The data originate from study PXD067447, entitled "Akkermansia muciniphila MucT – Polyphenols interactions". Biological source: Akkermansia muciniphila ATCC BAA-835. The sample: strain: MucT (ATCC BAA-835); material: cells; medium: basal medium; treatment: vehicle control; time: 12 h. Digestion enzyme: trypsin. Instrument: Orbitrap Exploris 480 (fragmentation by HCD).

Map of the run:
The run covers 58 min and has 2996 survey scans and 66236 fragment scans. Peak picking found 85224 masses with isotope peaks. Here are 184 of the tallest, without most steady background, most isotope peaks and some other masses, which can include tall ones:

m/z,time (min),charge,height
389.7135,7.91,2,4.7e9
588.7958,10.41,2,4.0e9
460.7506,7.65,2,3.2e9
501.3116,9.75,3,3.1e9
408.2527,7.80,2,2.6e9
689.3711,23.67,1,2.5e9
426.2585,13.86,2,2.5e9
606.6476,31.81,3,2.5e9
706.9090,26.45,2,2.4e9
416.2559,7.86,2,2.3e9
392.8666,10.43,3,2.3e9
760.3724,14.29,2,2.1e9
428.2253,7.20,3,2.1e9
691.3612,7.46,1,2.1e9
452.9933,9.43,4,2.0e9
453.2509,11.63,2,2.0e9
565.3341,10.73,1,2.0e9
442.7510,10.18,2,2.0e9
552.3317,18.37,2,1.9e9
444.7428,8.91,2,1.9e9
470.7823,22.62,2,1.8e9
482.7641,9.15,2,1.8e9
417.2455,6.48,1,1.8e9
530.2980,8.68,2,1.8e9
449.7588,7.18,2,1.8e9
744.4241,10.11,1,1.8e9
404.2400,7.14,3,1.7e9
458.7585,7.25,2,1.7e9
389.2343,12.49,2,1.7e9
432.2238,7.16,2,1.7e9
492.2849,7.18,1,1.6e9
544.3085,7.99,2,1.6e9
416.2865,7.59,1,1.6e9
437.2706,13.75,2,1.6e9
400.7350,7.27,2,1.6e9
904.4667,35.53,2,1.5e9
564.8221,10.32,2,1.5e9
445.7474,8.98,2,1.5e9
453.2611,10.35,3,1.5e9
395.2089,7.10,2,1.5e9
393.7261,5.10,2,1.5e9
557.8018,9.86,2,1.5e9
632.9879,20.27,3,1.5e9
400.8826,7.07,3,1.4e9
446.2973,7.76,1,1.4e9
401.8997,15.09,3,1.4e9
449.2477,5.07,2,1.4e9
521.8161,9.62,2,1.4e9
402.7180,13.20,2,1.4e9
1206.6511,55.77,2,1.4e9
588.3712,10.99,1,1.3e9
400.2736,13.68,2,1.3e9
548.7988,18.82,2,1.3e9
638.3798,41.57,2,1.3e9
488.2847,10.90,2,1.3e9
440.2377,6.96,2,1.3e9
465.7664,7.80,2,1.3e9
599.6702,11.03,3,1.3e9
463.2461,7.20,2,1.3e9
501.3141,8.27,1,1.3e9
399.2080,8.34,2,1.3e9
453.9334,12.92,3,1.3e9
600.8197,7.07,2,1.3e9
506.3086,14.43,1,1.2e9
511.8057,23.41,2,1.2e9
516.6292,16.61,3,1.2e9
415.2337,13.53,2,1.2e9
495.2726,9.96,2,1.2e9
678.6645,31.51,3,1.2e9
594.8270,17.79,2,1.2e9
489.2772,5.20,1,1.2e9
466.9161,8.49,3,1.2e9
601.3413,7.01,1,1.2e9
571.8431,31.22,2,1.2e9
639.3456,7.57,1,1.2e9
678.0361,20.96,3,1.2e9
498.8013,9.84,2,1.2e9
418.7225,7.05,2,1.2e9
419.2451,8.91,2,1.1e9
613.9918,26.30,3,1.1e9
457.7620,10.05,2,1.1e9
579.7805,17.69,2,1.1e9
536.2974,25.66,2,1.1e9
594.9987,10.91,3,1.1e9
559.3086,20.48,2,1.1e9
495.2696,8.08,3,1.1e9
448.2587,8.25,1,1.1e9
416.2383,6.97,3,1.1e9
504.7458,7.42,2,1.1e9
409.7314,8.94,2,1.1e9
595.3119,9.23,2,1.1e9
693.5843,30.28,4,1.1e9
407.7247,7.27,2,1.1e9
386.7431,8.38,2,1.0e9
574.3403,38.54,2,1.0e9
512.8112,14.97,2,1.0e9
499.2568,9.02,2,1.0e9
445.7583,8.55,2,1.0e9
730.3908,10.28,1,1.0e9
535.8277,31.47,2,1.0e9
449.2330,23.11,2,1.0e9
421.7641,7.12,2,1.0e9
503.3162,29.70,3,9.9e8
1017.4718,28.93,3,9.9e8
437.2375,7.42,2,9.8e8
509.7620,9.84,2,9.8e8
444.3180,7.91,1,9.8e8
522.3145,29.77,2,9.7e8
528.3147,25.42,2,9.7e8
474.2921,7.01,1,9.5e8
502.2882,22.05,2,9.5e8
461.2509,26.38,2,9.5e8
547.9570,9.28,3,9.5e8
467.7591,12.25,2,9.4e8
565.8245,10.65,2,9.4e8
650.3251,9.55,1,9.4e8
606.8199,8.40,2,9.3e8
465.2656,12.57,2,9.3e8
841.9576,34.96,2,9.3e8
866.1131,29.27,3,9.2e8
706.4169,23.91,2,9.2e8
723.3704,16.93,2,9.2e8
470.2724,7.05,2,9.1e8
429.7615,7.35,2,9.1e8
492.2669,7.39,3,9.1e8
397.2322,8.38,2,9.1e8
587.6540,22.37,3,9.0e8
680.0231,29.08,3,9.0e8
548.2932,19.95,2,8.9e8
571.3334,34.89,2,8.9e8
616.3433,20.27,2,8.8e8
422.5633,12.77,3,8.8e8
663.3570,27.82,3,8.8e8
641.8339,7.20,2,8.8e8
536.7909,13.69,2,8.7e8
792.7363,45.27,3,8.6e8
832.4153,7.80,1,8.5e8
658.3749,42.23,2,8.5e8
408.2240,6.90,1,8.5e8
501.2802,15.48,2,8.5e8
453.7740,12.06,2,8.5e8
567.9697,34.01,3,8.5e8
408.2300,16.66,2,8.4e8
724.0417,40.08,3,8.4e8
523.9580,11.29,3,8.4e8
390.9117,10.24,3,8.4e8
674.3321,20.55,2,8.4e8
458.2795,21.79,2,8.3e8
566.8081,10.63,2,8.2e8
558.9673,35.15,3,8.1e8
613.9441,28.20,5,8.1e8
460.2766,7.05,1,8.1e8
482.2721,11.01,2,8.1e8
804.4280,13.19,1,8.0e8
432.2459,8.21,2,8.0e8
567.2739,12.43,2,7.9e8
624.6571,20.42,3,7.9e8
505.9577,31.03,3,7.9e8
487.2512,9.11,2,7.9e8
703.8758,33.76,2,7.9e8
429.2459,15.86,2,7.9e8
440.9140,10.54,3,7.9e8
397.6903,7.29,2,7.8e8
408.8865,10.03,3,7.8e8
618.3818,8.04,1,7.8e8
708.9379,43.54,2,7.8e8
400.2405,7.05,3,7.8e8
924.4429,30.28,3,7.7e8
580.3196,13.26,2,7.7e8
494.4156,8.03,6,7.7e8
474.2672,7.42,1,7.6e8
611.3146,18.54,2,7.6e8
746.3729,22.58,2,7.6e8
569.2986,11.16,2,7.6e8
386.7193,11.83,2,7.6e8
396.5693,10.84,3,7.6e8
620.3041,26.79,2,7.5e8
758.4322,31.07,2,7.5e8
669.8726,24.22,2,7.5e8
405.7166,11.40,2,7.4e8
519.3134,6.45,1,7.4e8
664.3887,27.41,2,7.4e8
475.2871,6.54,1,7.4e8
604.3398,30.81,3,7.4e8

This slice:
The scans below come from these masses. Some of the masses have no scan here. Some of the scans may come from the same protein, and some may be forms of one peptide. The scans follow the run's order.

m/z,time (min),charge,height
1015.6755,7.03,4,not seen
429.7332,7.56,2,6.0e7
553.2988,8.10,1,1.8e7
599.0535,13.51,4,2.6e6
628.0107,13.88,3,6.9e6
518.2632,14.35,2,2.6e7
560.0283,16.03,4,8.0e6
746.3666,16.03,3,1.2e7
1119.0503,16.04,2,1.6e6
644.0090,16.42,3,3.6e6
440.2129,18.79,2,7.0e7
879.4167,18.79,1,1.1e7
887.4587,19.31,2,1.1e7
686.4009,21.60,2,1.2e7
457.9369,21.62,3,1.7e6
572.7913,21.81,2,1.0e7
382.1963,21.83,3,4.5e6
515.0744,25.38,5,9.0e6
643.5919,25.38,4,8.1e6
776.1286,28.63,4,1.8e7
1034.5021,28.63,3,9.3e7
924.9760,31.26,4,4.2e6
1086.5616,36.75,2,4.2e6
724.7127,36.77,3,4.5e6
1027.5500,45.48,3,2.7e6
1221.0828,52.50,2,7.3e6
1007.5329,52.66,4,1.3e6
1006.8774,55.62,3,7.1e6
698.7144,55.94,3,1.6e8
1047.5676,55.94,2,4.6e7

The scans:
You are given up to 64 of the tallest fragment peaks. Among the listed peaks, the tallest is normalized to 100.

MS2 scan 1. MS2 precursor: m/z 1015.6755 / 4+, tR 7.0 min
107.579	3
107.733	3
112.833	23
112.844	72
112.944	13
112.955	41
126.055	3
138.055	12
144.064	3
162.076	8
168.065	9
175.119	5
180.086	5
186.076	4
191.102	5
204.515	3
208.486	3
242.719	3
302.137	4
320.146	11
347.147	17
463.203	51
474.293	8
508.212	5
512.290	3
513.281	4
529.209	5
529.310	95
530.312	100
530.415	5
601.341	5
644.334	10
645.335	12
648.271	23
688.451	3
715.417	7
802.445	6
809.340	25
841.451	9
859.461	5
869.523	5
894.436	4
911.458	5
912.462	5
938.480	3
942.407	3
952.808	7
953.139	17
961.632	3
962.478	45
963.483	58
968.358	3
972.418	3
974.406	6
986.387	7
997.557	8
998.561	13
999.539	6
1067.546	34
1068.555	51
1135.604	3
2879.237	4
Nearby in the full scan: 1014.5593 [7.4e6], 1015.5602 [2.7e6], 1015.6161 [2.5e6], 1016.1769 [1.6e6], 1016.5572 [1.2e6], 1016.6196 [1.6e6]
Peak identities: none
Proposed peptide: unassigned

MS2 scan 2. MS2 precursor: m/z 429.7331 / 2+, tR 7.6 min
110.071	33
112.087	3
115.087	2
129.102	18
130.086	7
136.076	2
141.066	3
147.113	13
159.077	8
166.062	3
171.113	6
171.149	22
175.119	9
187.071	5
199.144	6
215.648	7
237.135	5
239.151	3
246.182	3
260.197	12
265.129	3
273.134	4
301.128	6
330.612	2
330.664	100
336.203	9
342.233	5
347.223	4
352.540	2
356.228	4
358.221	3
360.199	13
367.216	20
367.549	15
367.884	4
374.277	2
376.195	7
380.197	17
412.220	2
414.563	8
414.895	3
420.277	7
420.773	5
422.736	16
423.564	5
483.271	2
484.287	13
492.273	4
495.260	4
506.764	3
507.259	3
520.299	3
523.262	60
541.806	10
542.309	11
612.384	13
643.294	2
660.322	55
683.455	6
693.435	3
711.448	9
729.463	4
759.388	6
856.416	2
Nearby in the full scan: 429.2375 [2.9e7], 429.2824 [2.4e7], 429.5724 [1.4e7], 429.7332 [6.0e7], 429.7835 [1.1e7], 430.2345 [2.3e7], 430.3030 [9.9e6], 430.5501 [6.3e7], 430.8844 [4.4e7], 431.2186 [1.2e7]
Peak identities: 110.071 imm(H), 112.087 imm(R-NH3), 136.076 imm(Y), 171.149 a2, 175.119 y1, 199.144 b2, 237.135 int(VH), 273.134 int(HY-CO), 301.128 int(HY), 330.664 y5²⁺, 336.203 b3, 360.199 y3, 380.197 y6²⁺, 523.262 y4, 643.294 y5-NH3, 660.322 y5, 759.388 y6
Proposed peptide: VVHYQGR
Est. probability: 99%
From: Inosine-5'-monophosphate dehydrogenase (guaB, B2UQ38)

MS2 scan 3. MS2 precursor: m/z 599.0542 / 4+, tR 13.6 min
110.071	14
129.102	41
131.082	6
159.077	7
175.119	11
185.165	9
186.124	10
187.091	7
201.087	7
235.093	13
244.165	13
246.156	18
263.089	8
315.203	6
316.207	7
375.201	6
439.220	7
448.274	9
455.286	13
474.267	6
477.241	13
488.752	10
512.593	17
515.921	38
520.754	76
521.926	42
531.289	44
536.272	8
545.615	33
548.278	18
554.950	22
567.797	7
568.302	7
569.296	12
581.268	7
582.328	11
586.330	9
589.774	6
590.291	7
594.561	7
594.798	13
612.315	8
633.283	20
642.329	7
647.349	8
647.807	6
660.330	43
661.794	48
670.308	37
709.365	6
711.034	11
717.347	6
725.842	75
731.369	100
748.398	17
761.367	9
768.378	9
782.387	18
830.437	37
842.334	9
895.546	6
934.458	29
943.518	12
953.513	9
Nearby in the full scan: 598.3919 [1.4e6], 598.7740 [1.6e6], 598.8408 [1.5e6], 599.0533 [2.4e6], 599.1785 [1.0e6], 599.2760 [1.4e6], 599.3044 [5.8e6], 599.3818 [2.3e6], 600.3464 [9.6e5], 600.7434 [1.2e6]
Peak identities: 175.119 y1, 186.124 int(GK), 201.087 int(AE), 246.156 y2, 375.201 y3, 474.267 y4, 521.926 b15³⁺, 531.289 y5, 554.950 b16³⁺, 589.774 b11²⁺, 594.798 p-NH3⁴⁺, 633.283 b12²⁺, 660.330 y6, 661.794 b13²⁺, 725.842 b14²⁺, 731.369 y7, 782.387 b15²⁺, 830.437 y8, 943.518 y9
Proposed peptide: RGSGDRYGQNSSGKLVAEGVEAR
Est. probability: 99%
From: Inosine-5'-monophosphate dehydrogenase (guaB, B2UQ38)
Apparently also in the isolation window: MMGETVAGSASR (2+), giving 263.089 b2, 477.241 y5, 548.278 y6, 647.349 y7, 748.398 y8, 934.458 y10

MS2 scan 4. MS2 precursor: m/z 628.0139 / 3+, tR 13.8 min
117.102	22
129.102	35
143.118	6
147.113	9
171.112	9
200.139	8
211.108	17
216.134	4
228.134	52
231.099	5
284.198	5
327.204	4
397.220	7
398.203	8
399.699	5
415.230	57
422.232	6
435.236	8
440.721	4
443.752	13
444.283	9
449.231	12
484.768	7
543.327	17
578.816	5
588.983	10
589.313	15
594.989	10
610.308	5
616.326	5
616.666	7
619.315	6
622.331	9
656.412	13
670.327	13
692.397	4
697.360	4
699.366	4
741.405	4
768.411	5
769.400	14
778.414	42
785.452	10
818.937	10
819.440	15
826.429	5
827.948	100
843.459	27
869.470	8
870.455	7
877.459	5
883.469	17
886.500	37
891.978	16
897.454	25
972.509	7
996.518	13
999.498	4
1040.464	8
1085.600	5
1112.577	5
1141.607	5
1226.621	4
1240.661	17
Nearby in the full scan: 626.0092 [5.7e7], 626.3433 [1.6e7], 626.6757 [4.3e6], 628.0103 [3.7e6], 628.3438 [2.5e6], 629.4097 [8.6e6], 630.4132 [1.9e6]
Peak identities: 129.102 y1-H2O, 143.118 int(AV-CO), 147.113 y1, 171.112 int(AV), 200.139 a2, 211.108 b2-NH3, 228.134 b2, 231.099 int(TE), 327.204 b3, 397.220 y4-H2O, 398.203 y4-NH3, 415.230 y4, 435.236 y8-NH3²⁺, 440.721 b9-NH3²⁺, 443.752 y8²⁺, 449.231 b9²⁺, 543.327 y5, 594.989 y17³⁺, 622.331 p-NH3³⁺, 656.412 y6, 692.397 y13²⁺, 769.400 y15-H2O²⁺, 778.414 y15²⁺, 785.452 y7, 818.937 y16-H2O²⁺, 819.440 y16-NH3²⁺, 827.948 y16²⁺, 869.470 y8-NH3, 883.469 y17-NH3²⁺, 886.500 y8, 891.978 y17²⁺, 897.454 b9, 996.518 b10, 1226.621 b12
Proposed peptide: VQVGDRGNAVTELKPNGK
Est. probability: 90%
From: NfeD-like C-terminal domain-containing protein (Amuc_1624, B2UM00)

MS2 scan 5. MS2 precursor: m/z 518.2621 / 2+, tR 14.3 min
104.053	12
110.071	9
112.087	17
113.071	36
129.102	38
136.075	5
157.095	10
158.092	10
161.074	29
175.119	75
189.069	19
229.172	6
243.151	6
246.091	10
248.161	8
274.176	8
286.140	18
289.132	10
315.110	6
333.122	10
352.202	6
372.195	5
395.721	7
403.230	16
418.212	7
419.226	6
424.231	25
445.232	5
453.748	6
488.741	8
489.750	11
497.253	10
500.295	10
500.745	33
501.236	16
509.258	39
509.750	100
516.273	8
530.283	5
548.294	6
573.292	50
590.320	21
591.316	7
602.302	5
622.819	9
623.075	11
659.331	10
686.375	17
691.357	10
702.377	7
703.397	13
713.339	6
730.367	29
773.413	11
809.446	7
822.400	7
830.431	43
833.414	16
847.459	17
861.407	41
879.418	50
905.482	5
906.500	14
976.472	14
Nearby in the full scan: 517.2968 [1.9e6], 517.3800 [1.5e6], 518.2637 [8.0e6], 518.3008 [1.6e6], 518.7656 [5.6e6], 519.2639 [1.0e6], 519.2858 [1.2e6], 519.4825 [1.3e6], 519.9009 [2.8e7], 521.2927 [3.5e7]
Peak identities: 104.053 imm(M), 112.087 imm(R-NH3), 158.092 y1-NH3, 161.074 a2, 175.119 y1, 189.069 b2, 246.091 b3, 315.110 b4-H2O, 333.122 b4, 352.202 y6²⁺, 395.721 y7²⁺, 424.231 y8²⁺, 445.232 y3-NH3, 489.750 y9²⁺, 509.258 p-H2O²⁺, 509.750 p-NH3²⁺, 516.273 y4-NH3, 573.292 y5-NH3, 590.320 y5, 686.375 y6-NH3, 703.397 y6, 773.413 y7-NH3, 830.431 y8-NH3, 833.414 a9, 847.459 y8, 861.407 b9
Proposed peptide: GMGSLGAMRR
Est. probability: 95%
From: Inosine-5'-monophosphate dehydrogenase (guaB, B2UQ38)

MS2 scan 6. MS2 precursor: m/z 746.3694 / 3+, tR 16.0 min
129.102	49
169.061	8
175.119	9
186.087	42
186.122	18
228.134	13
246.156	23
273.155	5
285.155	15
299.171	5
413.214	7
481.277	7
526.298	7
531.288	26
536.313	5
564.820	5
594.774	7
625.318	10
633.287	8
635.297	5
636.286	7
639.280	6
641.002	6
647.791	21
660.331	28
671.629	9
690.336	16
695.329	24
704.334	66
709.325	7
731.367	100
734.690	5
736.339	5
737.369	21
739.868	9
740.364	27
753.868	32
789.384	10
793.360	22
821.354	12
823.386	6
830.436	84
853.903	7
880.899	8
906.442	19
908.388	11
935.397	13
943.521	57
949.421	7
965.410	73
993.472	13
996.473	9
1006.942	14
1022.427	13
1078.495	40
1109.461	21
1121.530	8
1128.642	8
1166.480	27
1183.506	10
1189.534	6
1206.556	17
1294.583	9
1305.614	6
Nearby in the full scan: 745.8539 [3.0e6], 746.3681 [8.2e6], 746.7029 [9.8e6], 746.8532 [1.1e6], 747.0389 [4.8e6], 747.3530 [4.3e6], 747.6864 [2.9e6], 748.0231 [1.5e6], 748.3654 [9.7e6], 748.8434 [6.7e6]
Relative to scan 3, this peptide measures about 156.10 Da lighter. Shared peaks include that scan's y1, y2, y5, y6, y7, y8 and y9. Shifted by that mass, divided by the ion's charge: scan 3's b14²⁺ to 647.791 (b13²⁺ here), b15²⁺ to 704.334 (b14²⁺ here).
Peak identities: 175.119 y1, 186.122 int(GK), 246.156 y2, 273.155 int(SGK), 531.288 y5, 536.313 y10²⁺, 564.820 y11²⁺, 639.280 b13-NH3²⁺, 647.791 b13²⁺, 660.331 y6, 695.329 b14-H2O²⁺, 704.334 b14²⁺, 731.367 y7, 740.364 p-H2O³⁺, 753.868 b15²⁺, 789.384 b16²⁺, 821.354 b8, 830.436 y8, 853.903 b17²⁺, 935.397 b9, 943.521 y9, 996.473 b20²⁺, 1022.427 b10, 1109.461 b11, 1128.642 y11, 1166.480 b12, 1294.583 b13
Proposed peptide: GSGDRYGQNSSGKLVAEGVEAR
Est. probability: 99%
From: Inosine-5'-monophosphate dehydrogenase (guaB, B2UQ38)
Apparently also in the isolation window: GQVQLGDGTNACTAR (2+), giving 186.087 b2, 285.155 b3, 413.214 b4, 526.298 b5, 635.297 y6, 736.339 y7, 793.360 y8, 908.388 y9, 965.410 y10, 1078.495 y11, 1206.556 y12, 1305.614 y13

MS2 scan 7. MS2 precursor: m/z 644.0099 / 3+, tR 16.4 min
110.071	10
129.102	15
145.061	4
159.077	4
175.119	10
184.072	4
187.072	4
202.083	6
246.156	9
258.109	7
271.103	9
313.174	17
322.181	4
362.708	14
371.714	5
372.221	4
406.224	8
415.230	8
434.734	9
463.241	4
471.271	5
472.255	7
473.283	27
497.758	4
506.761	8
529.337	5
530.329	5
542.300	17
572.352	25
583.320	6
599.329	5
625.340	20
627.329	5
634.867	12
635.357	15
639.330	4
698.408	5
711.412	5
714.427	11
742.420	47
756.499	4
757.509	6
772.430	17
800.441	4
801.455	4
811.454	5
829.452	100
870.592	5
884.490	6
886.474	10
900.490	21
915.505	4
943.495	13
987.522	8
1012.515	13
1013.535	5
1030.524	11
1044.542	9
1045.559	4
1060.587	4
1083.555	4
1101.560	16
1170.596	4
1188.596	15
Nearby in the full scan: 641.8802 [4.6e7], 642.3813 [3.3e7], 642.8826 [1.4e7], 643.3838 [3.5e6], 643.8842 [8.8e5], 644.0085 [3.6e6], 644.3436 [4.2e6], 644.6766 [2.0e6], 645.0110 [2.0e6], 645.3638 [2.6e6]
Peak identities: 145.061 int(SG), 159.077 int(SA), 175.119 y1, 184.072 int(SGG-H2O), 187.072 int(GE), 202.083 int(SGG), 246.156 y2, 258.109 int(AGE), 313.174 b6-H2O²⁺, 322.181 b6²⁺, 362.708 b7-H2O²⁺, 371.714 b7²⁺, 406.224 b8-H2O²⁺, 415.230 b8²⁺, 434.734 b9-H2O²⁺, 471.271 b4, 472.255 b10²⁺, 473.283 y4, 506.761 b11-H2O²⁺, 542.300 b5, 572.352 y5, 625.340 b6-H2O, 714.427 a7, 742.420 b7, 772.430 y7, 801.455 a8, 829.452 b8, 886.474 b9, 900.490 y9, 915.505 a10, 943.495 b10, 987.522 y10, 1012.515 b11-H2O, 1030.524 b11, 1044.542 y11, 1083.555 b12-H2O, 1101.560 b12, 1170.596 y13-H2O, 1188.596 y13
Proposed peptide: RVTNATVSGGSAGEAVNIAR
Est. probability: 99%
From: NfeD-like C-terminal domain-containing protein (Amuc_1624, B2UM00)

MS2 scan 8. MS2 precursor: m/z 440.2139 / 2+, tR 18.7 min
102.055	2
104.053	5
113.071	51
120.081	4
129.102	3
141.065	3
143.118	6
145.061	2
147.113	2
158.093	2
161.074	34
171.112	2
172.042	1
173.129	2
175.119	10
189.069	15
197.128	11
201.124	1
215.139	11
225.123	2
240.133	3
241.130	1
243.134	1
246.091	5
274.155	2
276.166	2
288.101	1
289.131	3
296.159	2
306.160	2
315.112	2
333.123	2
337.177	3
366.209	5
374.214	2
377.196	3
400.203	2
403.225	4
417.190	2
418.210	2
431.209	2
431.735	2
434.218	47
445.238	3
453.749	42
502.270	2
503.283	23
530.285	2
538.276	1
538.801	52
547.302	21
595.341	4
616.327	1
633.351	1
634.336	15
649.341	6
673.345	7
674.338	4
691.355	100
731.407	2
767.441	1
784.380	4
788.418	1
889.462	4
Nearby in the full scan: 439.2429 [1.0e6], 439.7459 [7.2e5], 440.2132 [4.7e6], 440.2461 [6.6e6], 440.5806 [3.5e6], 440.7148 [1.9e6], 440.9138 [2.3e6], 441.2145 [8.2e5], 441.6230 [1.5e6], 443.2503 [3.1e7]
Relative to scan 5, this peptide measures about 156.10 Da lighter. Recurring here: scan 5's b2, b3, b4 and y1. Moved by the same mass, divided by the ion's charge: that scan's y5 to 434.218 (y4 here), y6 to 547.302 (y5 here), y6²⁺ to 274.155 (y5²⁺ here), y8 to 691.355 (y7 here).
Peak identities: 104.053 imm(M), 143.118 int(LG-CO), 145.061 int(GS), 158.093 y1-NH3, 161.074 a2, 171.112 int(LG), 173.129 int(SL-CO), 175.119 y1, 189.069 b2, 201.124 int(SL), 246.091 b3, 274.155 y5²⁺, 289.131 y2-NH3, 306.160 y2, 315.112 b4-H2O, 333.123 b4, 337.177 y7-H2O²⁺, 377.196 y3, 417.190 y4-NH3, 431.209 p-H2O²⁺, 434.218 y4, 547.302 y5, 616.327 y6-H2O, 634.336 y6, 673.345 y7-H2O, 691.355 y7
Proposed peptide: GMGSLGAMR
Est. probability: 99%
From: Inosine-5'-monophosphate dehydrogenase (guaB, B2UQ38)

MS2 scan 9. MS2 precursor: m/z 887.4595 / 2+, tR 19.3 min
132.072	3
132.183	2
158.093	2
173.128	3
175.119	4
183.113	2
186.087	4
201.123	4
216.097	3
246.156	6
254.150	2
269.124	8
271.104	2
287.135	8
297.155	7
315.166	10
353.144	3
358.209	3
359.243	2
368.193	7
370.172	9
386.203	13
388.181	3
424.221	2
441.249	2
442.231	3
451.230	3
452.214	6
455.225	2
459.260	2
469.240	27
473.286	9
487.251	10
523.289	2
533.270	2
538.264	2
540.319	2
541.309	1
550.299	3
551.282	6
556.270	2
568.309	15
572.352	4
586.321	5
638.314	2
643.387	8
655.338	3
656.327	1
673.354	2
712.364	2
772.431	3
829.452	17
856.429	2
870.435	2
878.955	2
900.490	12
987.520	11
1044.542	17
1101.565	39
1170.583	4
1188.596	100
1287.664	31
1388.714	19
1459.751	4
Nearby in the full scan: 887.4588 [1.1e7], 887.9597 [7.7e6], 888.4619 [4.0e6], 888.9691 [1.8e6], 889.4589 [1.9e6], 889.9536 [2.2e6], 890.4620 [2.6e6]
Compared with scan 7, the neutral mass is about 156.10 Da lighter. Recurring here: that scan's y2, y4, y5, y7, y9, y10, y11 and y13. Moved by the same mass: scan 7's b4 to 315.166 (b3 here), b5 to 386.203 (b4 here), b7 to 586.321 (b6 here), b8 to 673.354 (b7 here).
Peak identities: 158.093 y1-NH3, 173.128 a2, 175.119 y1, 183.113 b2-H2O, 186.087 int(NA), 201.123 b2, 216.097 int(TN), 246.156 y2, 269.124 int(TNA-H2O), 287.135 int(TNA), 297.155 b3-H2O, 315.166 b3, 358.209 a4, 359.243 y3, 368.193 b4-H2O, 386.203 b4, 388.181 int(TNAT), 442.231 y9-NH3²⁺, 469.240 b5-H2O, 473.286 y4, 487.251 b5, 551.282 y12²⁺, 568.309 b6-H2O, 572.352 y5, 586.321 b6, 643.387 y6, 655.338 b7-H2O, 656.327 b7-NH3, 673.354 b7, 712.364 b8-H2O, 772.431 y7, 829.452 y8, 900.490 y9, 987.520 y10, 1044.542 y11, 1101.565 y12, 1170.583 y13-H2O, 1188.596 y13, 1287.664 y14, 1388.714 y15, 1459.751 y16
Proposed peptide: VTNATVSGGSAGEAVNIAR
Est. probability: 99%
From: NfeD-like C-terminal domain-containing protein (Amuc_1624, B2UM00)

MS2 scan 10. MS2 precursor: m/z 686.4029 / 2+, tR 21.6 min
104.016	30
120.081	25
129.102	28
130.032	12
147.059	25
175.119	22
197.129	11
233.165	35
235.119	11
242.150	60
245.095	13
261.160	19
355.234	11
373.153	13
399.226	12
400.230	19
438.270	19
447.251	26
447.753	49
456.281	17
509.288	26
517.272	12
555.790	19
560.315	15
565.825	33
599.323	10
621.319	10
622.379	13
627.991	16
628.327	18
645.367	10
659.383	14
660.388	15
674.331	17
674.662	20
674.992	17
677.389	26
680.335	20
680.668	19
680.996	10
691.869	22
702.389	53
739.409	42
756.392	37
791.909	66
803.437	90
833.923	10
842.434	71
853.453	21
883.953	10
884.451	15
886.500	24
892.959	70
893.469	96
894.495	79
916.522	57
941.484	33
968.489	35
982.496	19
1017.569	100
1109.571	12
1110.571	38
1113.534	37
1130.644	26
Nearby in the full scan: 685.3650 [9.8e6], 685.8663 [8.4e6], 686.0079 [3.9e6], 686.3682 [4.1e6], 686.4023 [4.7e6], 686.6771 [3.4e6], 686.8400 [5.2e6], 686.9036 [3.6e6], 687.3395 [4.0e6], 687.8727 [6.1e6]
Peak identities: 175.119 y1, 242.150 b3, 355.234 b4, 438.270 b5-H2O, 456.281 b5, 509.288 y10²⁺, 517.272 y5, 565.825 y11²⁺, 645.367 y6, 677.389 p-H2O²⁺, 702.389 y7, 803.437 y8, 916.522 y9, 1017.569 y10, 1130.644 y11
Proposed peptide: GALLTLTGKEAAAR
Est. probability: 99%
From: NfeD-like C-terminal domain-containing protein (Amuc_1624, B2UM00)
Apparently also in the isolation window: MKMENPLEPAGR (2+), giving 400.230 y4, 739.409 y7, 853.453 y8, 982.496 y9, 1113.534 y10

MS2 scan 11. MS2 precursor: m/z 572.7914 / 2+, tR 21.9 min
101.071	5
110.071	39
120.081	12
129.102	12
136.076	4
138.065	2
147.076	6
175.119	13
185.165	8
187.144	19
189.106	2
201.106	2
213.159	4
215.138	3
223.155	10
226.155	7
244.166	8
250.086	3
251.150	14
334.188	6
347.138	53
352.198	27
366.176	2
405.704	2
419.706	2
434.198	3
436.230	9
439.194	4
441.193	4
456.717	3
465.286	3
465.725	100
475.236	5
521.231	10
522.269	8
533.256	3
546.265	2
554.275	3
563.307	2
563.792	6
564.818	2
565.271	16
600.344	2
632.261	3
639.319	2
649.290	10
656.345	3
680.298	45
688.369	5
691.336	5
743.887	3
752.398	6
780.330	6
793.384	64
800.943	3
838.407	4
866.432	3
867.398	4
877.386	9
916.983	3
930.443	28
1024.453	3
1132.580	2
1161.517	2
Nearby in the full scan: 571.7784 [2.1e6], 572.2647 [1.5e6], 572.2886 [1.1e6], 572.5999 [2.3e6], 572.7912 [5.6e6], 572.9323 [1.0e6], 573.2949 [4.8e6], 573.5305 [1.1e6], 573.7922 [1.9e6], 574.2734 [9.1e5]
Peak identities: 110.071 imm(H), 120.081 imm(F), 175.119 y1, 187.144 a2, 215.138 b2, 223.155 int(LH-CO), 251.150 int(LH), 334.188 b3-H2O, 352.198 b3, 366.176 int(HLD), 436.230 y4, 456.717 y8-H2O²⁺, 465.286 b4, 465.725 y8²⁺, 522.269 y9²⁺, 565.271 y5, 680.298 y6, 691.336 b6-H2O, 793.384 y7, 930.443 y8
Proposed peptide: TLHLDEGGFR
Est. probability: 99%
From: Histidine triad (HIT) protein (Amuc_0268, B2UMG2)
Apparently also in the isolation window: LCSHIHFPMQSGSDR (3+), giving 434.198 y4, 441.193 b4, 521.231 y5, 554.275 b5, 649.290 y6, 780.330 y7, 838.407 b7, 877.386 y8, 1024.453 y9, 1161.517 y10

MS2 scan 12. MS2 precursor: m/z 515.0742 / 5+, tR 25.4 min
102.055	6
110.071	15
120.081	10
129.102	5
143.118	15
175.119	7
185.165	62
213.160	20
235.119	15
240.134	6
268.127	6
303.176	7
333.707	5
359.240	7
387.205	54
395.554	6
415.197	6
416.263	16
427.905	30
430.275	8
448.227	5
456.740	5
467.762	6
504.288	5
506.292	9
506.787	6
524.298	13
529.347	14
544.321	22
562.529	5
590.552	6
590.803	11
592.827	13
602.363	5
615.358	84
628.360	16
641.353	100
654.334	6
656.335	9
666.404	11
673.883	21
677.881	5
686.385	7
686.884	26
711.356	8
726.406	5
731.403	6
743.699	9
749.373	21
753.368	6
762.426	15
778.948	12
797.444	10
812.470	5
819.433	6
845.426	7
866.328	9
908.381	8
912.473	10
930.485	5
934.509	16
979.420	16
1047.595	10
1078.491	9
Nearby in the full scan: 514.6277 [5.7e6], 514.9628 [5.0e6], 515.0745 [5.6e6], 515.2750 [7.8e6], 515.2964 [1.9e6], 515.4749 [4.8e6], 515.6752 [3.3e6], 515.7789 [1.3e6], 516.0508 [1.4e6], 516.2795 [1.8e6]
Peak identities: 102.055 imm(E), 110.071 imm(H), 175.119 y1, 185.165 a2, 213.160 b2, 235.119 int(PH), 303.176 y3, 333.707 y6²⁺, 395.554 y10³⁺, 416.263 y4, 427.905 y11³⁺, 467.762 y8²⁺, 524.298 y9²⁺, 529.347 y5, 592.827 y10²⁺, 641.353 y11²⁺, 654.334 y18³⁺, 666.404 y6, 711.356 y20³⁺, 726.406 y13²⁺, 749.373 y21³⁺, 797.444 y7, 819.433 b16²⁺, 845.426 b8-H2O, 912.473 y17²⁺, 934.509 y8, 1047.595 y9
Proposed peptide: LVINNGHDAGEAVPHLHMHLLAGR
Est. probability: 99%
From: Histidine triad (HIT) protein (Amuc_0268, B2UMG2)

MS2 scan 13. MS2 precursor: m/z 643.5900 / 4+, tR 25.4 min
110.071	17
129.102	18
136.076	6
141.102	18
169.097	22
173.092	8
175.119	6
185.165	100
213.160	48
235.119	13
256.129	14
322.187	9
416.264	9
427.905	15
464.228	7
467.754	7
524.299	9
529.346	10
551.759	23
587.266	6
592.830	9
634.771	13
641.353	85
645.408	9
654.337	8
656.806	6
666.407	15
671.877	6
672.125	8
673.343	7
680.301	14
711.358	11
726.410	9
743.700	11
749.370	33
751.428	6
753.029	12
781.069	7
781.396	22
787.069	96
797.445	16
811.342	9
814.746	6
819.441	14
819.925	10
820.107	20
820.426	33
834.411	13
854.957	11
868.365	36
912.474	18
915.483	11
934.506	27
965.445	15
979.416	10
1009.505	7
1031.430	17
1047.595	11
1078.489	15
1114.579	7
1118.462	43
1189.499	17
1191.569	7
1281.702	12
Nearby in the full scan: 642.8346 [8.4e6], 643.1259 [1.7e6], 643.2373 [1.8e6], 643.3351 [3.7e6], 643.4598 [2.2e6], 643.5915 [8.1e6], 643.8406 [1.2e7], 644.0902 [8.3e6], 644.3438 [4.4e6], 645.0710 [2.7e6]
Same neutral mass as scan 12, in a different charge state and at about the same time. Recurring here: that scan's y10²⁺, y11²⁺, y11³⁺, y13²⁺, y17²⁺, y18³⁺, y20³⁺ and y21³⁺.
Peak identities: 110.071 imm(H), 175.119 y1, 185.165 a2, 213.160 b2, 235.119 int(PH), 416.264 y4, 427.905 y11³⁺, 467.754 y8²⁺, 524.299 y9²⁺, 529.346 y5, 592.830 y10²⁺, 641.353 y11²⁺, 654.337 y18³⁺, 666.407 y6, 673.343 y19³⁺, 711.358 y20³⁺, 726.410 y13²⁺, 749.370 y21³⁺, 787.069 y22³⁺, 797.445 y7, 819.441 y15²⁺, 854.957 y16²⁺, 912.474 y17²⁺, 934.506 y8, 1009.505 y19²⁺, 1047.595 y9, 1191.569 b12, 1281.702 y11
Proposed peptide: LVINNGHDAGEAVPHLHMHLLAGR
Est. probability: 99%
From: Histidine triad (HIT) protein (Amuc_0268, B2UMG2)

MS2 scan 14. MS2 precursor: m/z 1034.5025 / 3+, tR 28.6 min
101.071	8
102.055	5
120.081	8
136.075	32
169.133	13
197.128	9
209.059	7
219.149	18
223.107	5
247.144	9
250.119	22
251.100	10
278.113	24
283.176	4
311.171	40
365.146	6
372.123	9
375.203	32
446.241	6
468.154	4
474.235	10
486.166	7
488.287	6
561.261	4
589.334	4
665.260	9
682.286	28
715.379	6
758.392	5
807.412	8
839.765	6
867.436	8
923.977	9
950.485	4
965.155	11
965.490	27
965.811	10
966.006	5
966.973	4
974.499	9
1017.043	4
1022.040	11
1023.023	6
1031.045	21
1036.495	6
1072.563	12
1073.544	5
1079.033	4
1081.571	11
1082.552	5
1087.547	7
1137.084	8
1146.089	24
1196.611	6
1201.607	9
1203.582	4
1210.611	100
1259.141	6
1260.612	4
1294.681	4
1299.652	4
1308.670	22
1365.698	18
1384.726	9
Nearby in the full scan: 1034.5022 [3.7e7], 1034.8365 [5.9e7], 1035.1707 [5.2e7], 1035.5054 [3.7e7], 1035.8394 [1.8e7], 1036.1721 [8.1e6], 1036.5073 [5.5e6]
Peak identities: 101.071 imm(Q), 102.055 imm(E), 120.081 imm(F), 136.075 imm(Y), 169.133 int(PV-CO), 197.128 int(PV), 209.059 y2, 219.149 a2, 247.144 b2, 250.119 int(NY-CO), 278.113 int(NY), 311.171 int(PVN), 365.146 int(NYS), 372.123 y3, 375.203 b3, 468.154 y4-H2O, 474.235 int(PVNY), 486.166 y4, 488.287 b4, 589.334 b5, 665.260 y6-NH3, 682.286 y6, 715.379 b7-H2O, 867.436 b16²⁺, 923.977 b17²⁺, 965.490 b18-H2O²⁺, 974.499 b18²⁺, 1022.040 b19-H2O²⁺, 1031.045 b19²⁺, 1072.563 b20-H2O²⁺, 1081.571 b20²⁺, 1137.084 b21-H2O²⁺, 1146.089 b21²⁺, 1201.607 b22-H2O²⁺, 1210.611 b22²⁺, 1259.141 b23²⁺, 1308.670 b24²⁺, 1365.698 b25²⁺, 1384.726 b13
Proposed peptide: FVQITSGGLKESHPHDITITEEPVNYSC
Est. probability: 99%
From: Inosine-5'-monophosphate dehydrogenase (guaB, B2UQ38)

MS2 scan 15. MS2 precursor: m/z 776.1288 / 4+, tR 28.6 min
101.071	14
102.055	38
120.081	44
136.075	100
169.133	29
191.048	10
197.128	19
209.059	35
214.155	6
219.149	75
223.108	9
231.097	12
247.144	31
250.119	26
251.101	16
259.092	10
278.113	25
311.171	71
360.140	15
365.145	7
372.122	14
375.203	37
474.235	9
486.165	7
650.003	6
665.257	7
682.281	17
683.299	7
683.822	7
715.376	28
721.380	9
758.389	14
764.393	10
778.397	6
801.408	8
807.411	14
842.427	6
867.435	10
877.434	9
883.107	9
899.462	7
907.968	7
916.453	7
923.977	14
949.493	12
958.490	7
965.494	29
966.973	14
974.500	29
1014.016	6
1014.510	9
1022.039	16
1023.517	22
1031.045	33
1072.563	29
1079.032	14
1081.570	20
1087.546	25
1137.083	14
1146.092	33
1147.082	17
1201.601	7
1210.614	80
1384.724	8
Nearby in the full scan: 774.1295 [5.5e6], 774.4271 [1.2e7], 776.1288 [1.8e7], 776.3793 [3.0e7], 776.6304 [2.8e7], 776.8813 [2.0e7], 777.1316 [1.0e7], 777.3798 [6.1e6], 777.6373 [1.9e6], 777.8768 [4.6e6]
Same neutral mass as scan 14, in a different charge state and at about the same time. Shared peaks include that scan's b19²⁺, b20²⁺, b21²⁺, b22²⁺, y2, y3, y4 and y6.
Peak identities: 101.071 imm(Q), 102.055 imm(E), 120.081 imm(F), 136.075 imm(Y), 169.133 int(PV-CO), 191.048 y2-H2O, 197.128 int(PV), 209.059 y2, 219.149 a2, 223.108 int(YS-CO), 231.097 int(TE), 247.144 b2, 250.119 int(NY-CO), 251.101 int(YS), 259.092 int(EE), 278.113 int(NY), 311.171 int(PVN), 360.140 int(TEE), 365.145 int(NYS), 372.122 y3, 375.203 b3, 474.235 int(PVNY), 486.165 y4, 650.003 b18³⁺, 665.257 y6-NH3, 682.281 y6, 715.376 b7-H2O, 721.380 b20³⁺, 764.393 b21³⁺, 801.408 b15-NH3²⁺, 807.411 b22³⁺, 867.435 b16²⁺, 923.977 b17²⁺, 965.494 b18-H2O²⁺, 974.500 b18²⁺, 1022.039 b19-H2O²⁺, 1031.045 b19²⁺, 1072.563 b20-H2O²⁺, 1081.570 b20²⁺, 1137.083 b21-H2O²⁺, 1146.092 b21²⁺, 1201.601 b22-H2O²⁺, 1210.614 b22²⁺, 1384.724 b13
Proposed peptide: FVQITSGGLKESHPHDITITEEPVNYSC
Est. probability: 90%
From: Inosine-5'-monophosphate dehydrogenase (guaB, B2UQ38)

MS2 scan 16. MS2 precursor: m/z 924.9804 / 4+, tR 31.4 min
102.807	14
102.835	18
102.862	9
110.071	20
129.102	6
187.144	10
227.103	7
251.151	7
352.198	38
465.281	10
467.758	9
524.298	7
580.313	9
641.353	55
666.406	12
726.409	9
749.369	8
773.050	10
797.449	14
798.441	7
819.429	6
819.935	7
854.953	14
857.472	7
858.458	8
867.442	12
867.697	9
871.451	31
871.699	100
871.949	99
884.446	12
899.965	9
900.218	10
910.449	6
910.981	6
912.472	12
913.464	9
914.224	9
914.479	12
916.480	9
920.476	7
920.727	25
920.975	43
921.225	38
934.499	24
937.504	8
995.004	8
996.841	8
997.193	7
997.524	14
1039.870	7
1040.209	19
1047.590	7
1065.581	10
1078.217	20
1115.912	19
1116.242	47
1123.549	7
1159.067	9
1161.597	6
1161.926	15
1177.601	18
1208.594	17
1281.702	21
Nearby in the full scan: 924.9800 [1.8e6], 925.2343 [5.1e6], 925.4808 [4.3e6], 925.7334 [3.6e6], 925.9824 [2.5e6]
Compared with scan 12, this peptide measures about 1125.56 Da heavier. The peaks in common include scan 12's y6, y7, y8, y8²⁺, y9, y9²⁺, y11²⁺ and y17²⁺.
Peak identities: 110.071 imm(H), 187.144 a2, 251.151 int(LH), 352.198 b3, 465.281 b4, 467.758 y8²⁺, 524.298 y9²⁺, 580.313 b5, 641.353 y11²⁺, 666.406 y6, 726.409 b13²⁺, 749.369 b21³⁺, 773.050 b22³⁺, 797.449 y7, 819.429 y15²⁺, 819.935 y15²⁺ M+1, 854.953 y16²⁺, 871.451 y32⁴⁺, 871.699 y32⁴⁺ M+1, 871.949 y32⁴⁺ M+2, 912.472 y17²⁺, 920.476 p-H2O⁴⁺, 920.727 p-NH3⁴⁺, 920.975 p-NH3⁴⁺ M+1, 921.225 p-NH3⁴⁺ M+2, 934.499 y8, 937.504 b17²⁺, 995.004 b18²⁺, 996.841 y28³⁺, 1039.870 y29³⁺, 1040.209 y29³⁺ M+1, 1047.590 y9, 1078.217 y30³⁺, 1115.912 y31³⁺, 1116.242 y31³⁺ M+1, 1123.549 b21²⁺, 1159.067 b22²⁺, 1161.597 y32³⁺, 1161.926 y32³⁺ M+1, 1208.594 b23²⁺, 1281.702 y11
Proposed peptide: TLHLDEGGFRLVINNGHDAGEAVPHLHMHLLAGR
Est. probability: 90%
From: Histidine triad (HIT) protein (Amuc_0268, B2UMG2)

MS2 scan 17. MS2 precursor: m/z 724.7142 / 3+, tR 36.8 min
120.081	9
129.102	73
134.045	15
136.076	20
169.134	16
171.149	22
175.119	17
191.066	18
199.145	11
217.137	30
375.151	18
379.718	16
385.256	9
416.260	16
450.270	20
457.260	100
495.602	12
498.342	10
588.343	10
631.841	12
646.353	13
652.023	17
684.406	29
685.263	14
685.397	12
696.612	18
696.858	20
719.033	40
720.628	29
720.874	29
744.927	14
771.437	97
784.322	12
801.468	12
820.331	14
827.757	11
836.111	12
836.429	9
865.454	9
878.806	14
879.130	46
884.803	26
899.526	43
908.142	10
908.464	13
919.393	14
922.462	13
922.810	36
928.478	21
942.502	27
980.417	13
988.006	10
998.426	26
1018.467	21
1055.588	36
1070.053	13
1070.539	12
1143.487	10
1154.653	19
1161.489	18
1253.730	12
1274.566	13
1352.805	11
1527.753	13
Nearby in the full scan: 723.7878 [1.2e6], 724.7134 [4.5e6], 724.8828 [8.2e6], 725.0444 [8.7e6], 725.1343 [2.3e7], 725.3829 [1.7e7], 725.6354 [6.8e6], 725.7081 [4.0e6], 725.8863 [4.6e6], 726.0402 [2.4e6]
Peak identities: 120.081 imm(F), 134.045 y1, 171.149 a2, 191.066 y2, 199.145 b2, 375.151 y4, 719.033 p-NH3³⁺, 820.331 y8, 919.393 y9, 942.502 b8, 1018.467 y10, 1055.588 b9, 1154.653 b10, 1253.730 b11, 1352.805 b12
Proposed peptide: VVDIRPFDLVVVKDDSPSGD
Est. probability: 90%
From: NfeD-like C-terminal domain-containing protein (Amuc_1624, B2UM00)
Apparently also in the isolation window: ESDCHLVVDYLKSGELPLR (3+), giving 175.119 y1, 385.256 y3, 498.342 y4, 684.406 y6, 685.263 b6, 771.437 y7, 899.526 y8, 998.426 b9, 1161.489 b10, 1274.566 b11

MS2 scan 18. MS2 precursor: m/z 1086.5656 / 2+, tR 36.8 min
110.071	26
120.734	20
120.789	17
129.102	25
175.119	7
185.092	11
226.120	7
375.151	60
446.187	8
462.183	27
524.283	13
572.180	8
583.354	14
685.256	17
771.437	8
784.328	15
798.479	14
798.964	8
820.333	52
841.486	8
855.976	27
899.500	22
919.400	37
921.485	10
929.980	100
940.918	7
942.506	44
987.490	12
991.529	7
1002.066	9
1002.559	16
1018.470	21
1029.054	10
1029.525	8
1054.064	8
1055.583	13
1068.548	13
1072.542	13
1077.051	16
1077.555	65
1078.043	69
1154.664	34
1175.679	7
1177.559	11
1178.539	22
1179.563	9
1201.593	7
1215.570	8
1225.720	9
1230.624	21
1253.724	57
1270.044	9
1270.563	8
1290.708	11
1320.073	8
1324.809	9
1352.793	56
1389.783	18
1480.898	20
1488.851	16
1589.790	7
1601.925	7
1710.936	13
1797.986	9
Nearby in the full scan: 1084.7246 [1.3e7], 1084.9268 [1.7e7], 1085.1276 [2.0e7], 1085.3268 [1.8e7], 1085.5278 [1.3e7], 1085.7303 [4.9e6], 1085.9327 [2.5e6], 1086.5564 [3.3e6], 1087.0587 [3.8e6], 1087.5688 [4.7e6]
Same neutral mass as scan 17, in a different charge state and at about the same time. The peaks in common include that scan's b9, b10, b11, b12, y4, y8, y9 and y10.
Peak identities: 185.092 int(SP), 375.151 y4, 446.187 int(KDDS), 462.183 y5, 583.354 b5, 820.333 y8, 855.976 b15²⁺, 899.500 b16²⁺, 919.400 y9, 929.980 y17²⁺, 942.506 b8, 987.490 y18²⁺, 991.529 b18²⁺, 1018.470 y10, 1055.583 b9, 1077.555 p-H2O²⁺, 1078.043 p-NH3²⁺, 1154.664 b10, 1230.624 y12, 1253.724 b11, 1352.793 b12, 1480.898 b13, 1589.790 y15, 1710.936 b15, 1797.986 b16
Proposed peptide: VVDIRPFDLVVVKDDSPSGD
Est. probability: 99%
From: NfeD-like C-terminal domain-containing protein (Amuc_1624, B2UM00)

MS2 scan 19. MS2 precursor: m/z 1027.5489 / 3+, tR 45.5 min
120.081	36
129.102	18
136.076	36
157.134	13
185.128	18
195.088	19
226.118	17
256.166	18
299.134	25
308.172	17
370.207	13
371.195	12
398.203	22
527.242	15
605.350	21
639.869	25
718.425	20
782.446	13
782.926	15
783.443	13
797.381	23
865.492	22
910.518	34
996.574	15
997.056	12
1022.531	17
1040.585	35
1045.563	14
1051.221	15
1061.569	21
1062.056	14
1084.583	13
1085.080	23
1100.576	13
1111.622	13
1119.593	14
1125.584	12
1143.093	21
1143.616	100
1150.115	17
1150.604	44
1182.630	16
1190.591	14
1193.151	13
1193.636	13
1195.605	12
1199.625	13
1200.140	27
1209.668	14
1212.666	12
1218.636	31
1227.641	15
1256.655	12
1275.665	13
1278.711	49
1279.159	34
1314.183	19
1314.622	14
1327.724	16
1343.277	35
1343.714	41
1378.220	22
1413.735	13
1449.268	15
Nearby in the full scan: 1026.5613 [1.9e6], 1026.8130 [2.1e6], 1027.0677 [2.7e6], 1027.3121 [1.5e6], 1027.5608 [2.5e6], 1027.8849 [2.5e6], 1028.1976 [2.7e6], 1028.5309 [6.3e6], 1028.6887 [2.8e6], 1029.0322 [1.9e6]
Peak identities: 136.076 imm(Y), 157.134 a2, 185.128 b2, 256.166 b3, 782.446 b9, 783.443 b9 M+1, 1084.583 y21²⁺, 1085.080 y21²⁺ M+1, 1150.115 y22²⁺, 1199.625 y23²⁺, 1209.668 y11-H2O, 1227.641 y11
Proposed peptide: ALAAGADLVMLGGLLAGTEESPGKVVHYQGR
Est. probability: 60%
From: Inosine-5'-monophosphate dehydrogenase (guaB, B2UQ38), if the peptide is right

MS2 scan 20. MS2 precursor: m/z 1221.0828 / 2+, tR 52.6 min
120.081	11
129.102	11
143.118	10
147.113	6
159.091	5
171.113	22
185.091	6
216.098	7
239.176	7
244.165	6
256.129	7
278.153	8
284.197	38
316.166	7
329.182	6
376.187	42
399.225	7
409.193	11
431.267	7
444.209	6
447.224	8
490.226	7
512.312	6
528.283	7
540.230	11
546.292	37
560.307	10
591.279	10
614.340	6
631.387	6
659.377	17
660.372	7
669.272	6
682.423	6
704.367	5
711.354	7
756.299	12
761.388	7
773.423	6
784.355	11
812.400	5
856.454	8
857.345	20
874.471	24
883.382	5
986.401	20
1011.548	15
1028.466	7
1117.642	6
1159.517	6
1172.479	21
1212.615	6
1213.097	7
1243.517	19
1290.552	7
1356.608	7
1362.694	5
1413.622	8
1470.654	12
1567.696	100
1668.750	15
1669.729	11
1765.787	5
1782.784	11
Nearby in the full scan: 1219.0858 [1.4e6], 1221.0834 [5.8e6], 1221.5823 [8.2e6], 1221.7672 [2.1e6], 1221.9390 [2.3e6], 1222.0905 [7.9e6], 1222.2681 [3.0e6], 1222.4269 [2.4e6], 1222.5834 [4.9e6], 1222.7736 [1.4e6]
Peak identities: 120.081 imm(F), 129.102 y1-H2O, 143.118 a2, 147.113 y1, 159.091 imm(W), 171.113 b2, 216.098 int(NT), 256.129 int(TPG), 278.153 y2, 284.197 b3, 329.182 int(LNT), 376.187 int(IFD), 409.193 y3, 431.267 b4, 444.209 int(DLNT), 528.283 b5-H2O, 540.230 y4, 546.292 b5, 659.377 b6, 669.272 y5, 756.299 y6, 773.423 b7, 784.355 y14²⁺, 856.454 b8-H2O, 857.345 y7, 874.471 b8, 883.382 y16-NH3²⁺, 986.401 y8, 1172.479 y9, 1243.517 y10, 1356.608 y11, 1413.622 y12, 1470.654 y13, 1567.696 y14, 1668.750 y15, 1782.784 y16
Proposed peptide: AVIFDLNTPGGLAWETSEMMMK
Est. probability: 99%
From: NfeD-like C-terminal domain-containing protein (Amuc_1624, B2UM00)

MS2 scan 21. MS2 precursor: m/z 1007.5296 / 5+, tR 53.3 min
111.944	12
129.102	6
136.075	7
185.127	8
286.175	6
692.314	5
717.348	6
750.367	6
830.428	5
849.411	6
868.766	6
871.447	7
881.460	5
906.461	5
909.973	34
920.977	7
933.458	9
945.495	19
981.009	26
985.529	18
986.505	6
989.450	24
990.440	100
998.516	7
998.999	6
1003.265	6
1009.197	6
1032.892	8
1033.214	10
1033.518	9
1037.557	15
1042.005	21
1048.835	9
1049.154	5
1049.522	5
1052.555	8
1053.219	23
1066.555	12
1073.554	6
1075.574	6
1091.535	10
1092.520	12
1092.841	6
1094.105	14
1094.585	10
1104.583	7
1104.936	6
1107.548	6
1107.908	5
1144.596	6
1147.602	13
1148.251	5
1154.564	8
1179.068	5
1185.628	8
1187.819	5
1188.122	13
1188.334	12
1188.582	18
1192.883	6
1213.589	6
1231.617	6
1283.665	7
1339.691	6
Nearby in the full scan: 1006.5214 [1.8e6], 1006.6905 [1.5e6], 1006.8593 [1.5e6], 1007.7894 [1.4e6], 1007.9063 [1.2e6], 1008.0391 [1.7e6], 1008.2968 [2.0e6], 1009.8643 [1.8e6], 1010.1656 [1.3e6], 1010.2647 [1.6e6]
Peak identities: none
Proposed peptide: unknown

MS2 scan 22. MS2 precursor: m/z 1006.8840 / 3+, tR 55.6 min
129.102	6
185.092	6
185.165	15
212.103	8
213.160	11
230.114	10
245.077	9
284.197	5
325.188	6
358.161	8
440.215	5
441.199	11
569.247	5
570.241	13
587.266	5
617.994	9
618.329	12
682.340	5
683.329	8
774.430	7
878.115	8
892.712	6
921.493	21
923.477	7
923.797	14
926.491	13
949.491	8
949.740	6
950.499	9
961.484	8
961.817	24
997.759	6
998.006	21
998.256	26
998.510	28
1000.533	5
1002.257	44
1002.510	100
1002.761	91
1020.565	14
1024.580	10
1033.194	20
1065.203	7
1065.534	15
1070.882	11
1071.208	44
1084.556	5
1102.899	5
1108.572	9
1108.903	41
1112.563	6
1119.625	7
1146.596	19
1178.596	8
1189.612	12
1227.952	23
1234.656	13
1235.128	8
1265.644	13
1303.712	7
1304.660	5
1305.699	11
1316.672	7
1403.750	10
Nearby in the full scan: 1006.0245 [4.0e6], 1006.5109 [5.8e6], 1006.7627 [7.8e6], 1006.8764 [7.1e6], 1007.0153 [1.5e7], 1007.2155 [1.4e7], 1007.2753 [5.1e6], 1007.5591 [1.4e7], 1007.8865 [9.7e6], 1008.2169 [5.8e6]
Peak identities: 185.165 a2, 213.160 b2, 284.197 b3, 774.430 y7, 921.493 y8, 949.491 y17²⁺, 950.499 b18²⁺, 1020.565 y9, 1024.580 b10, 1119.625 y10, 1234.656 y11, 1303.712 y24²⁺, 1305.699 y12, 1403.750 y26²⁺
Proposed peptide: LVAEGVEARVPYKGMLADVVFQLMGGLR
Est. probability: 90%
From: Inosine-5'-monophosphate dehydrogenase (guaB, B2UQ38)

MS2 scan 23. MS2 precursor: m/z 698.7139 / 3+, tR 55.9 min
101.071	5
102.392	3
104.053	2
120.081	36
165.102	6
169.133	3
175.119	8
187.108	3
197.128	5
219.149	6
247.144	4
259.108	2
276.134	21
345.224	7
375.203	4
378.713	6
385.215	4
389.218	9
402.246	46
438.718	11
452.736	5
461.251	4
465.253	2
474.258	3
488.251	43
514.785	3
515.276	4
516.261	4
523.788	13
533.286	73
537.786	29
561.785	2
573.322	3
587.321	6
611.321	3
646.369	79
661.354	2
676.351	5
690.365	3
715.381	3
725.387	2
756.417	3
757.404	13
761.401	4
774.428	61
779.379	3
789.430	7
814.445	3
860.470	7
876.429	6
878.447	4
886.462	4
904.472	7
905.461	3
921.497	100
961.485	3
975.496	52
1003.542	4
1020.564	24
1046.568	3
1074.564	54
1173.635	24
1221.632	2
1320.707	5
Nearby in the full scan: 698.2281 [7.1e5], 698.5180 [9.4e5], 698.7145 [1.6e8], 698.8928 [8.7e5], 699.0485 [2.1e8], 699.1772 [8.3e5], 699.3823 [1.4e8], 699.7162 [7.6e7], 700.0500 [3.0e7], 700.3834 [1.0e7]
Relative to scan 22, this peptide measures about 924.51 Da lighter. Shared peaks include that scan's y7, y8 and y9. Moved by the same mass, divided by the ion's charge: that scan's b18²⁺ to 488.251 (b9²⁺ here).
Peak identities: 101.071 imm(Q), 104.053 imm(M), 120.081 imm(F), 169.133 a2, 175.119 y1, 197.128 b2, 219.149 int(VF-CO), 247.144 int(VF), 276.134 int(FQ), 345.224 y3, 375.203 int(VFQ), 385.215 y4-NH3, 389.218 int(PYK), 402.246 y4, 452.736 y8-NH3²⁺, 461.251 y8²⁺, 488.251 b9²⁺, 516.261 y5-NH3, 533.286 y5, 537.786 b10²⁺, 587.321 b11²⁺, 646.369 y6, 676.351 b6, 690.365 int(PYKGML), 757.404 y7-NH3, 774.428 y7, 789.430 b7, 860.470 b8, 904.472 y8-NH3, 921.497 y8, 975.496 b9, 1003.542 y9-NH3, 1020.564 y9, 1046.568 a10, 1074.564 b10, 1173.635 b11, 1320.707 b12
Proposed peptide: VPYKGMLADVVFQLMGGLR
Est. probability: 99%
From: Inosine-5'-monophosphate dehydrogenase (guaB, B2UQ38)

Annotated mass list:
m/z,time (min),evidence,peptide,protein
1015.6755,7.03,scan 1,unassigned,-
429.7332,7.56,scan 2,VVHYQGR,guaB
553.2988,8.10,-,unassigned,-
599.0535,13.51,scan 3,RGSGDRYGQNSSGKLVAEGVEAR,guaB
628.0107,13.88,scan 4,VQVGDRGNAVTELKPNGK,NfeD-like C-terminal domain-containing protein (B2UM00)
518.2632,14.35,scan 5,GMGSLGAMRR,guaB
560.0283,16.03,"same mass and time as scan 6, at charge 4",GSGDRYGQNSSGKLVAEGVEAR,guaB
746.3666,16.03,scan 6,GSGDRYGQNSSGKLVAEGVEAR,guaB
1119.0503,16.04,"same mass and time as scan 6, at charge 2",GSGDRYGQNSSGKLVAEGVEAR,guaB
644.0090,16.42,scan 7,RVTNATVSGGSAGEAVNIAR,NfeD-like C-terminal domain-containing protein (B2UM00)
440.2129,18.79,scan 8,GMGSLGAMR,guaB
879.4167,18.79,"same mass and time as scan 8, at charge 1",GMGSLGAMR,guaB
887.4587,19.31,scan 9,VTNATVSGGSAGEAVNIAR,NfeD-like C-terminal domain-containing protein (B2UM00)
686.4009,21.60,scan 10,GALLTLTGKEAAAR,NfeD-like C-terminal domain-containing protein (B2UM00)
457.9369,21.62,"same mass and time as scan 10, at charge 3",GALLTLTGKEAAAR,NfeD-like C-terminal domain-containing protein (B2UM00)
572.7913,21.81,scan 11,TLHLDEGGFR,Histidine triad (HIT) protein (B2UMG2)
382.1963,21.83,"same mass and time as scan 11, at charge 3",TLHLDEGGFR,Histidine triad (HIT) protein (B2UMG2)
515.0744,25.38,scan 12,LVINNGHDAGEAVPHLHMHLLAGR,Histidine triad (HIT) protein (B2UMG2)
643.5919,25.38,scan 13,LVINNGHDAGEAVPHLHMHLLAGR,Histidine triad (HIT) protein (B2UMG2)
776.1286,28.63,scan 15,FVQITSGGLKESHPHDITITEEPVNYSC,guaB
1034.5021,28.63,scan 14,FVQITSGGLKESHPHDITITEEPVNYSC,guaB
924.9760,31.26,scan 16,TLHLDEGGFRLVINNGHDAGEAVPHLHMHLLAGR,Histidine triad (HIT) protein (B2UMG2)
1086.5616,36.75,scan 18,VVDIRPFDLVVVKDDSPSGD,NfeD-like C-terminal domain-containing protein (B2UM00)
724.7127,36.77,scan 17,VVDIRPFDLVVVKDDSPSGD,NfeD-like C-terminal domain-containing protein (B2UM00)
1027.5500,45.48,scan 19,ALAAGADLVMLGGLLAGTEESPGKVVHYQGR (uncertain),"guaB, if the peptide is right"
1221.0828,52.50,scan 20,AVIFDLNTPGGLAWETSEMMMK,NfeD-like C-terminal domain-containing protein (B2UM00)
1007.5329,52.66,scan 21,unassigned,-
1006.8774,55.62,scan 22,LVAEGVEARVPYKGMLADVVFQLMGGLR,guaB
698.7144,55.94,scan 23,VPYKGMLADVVFQLMGGLR,guaB
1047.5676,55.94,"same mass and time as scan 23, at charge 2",VPYKGMLADVVFQLMGGLR,guaB

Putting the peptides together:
- Scans 2, 3, 5, 6, 8, 14, 15, 22 and 23: 8 peptides of Inosine-5'-monophosphate dehydrogenase (guaB, B2UQ38). These scans cover residues 373-379, 386-436 and 456-483 of its 483 residues. Scan 19 may belong here too.
- Scans 4, 7, 9, 10, 17, 18 and 20: 6 peptides of NfeD-like C-terminal domain-containing protein (Amuc_1624, B2UM00). These scans cover residues 65-86, 189-202, 397-434 and 459-478 of its 478 residues.
- Scans 11, 12, 13 and 16: 3 peptides of Histidine triad (HIT) protein (Amuc_0268, B2UMG2). These scans cover residues 74-107 of its 114 residues.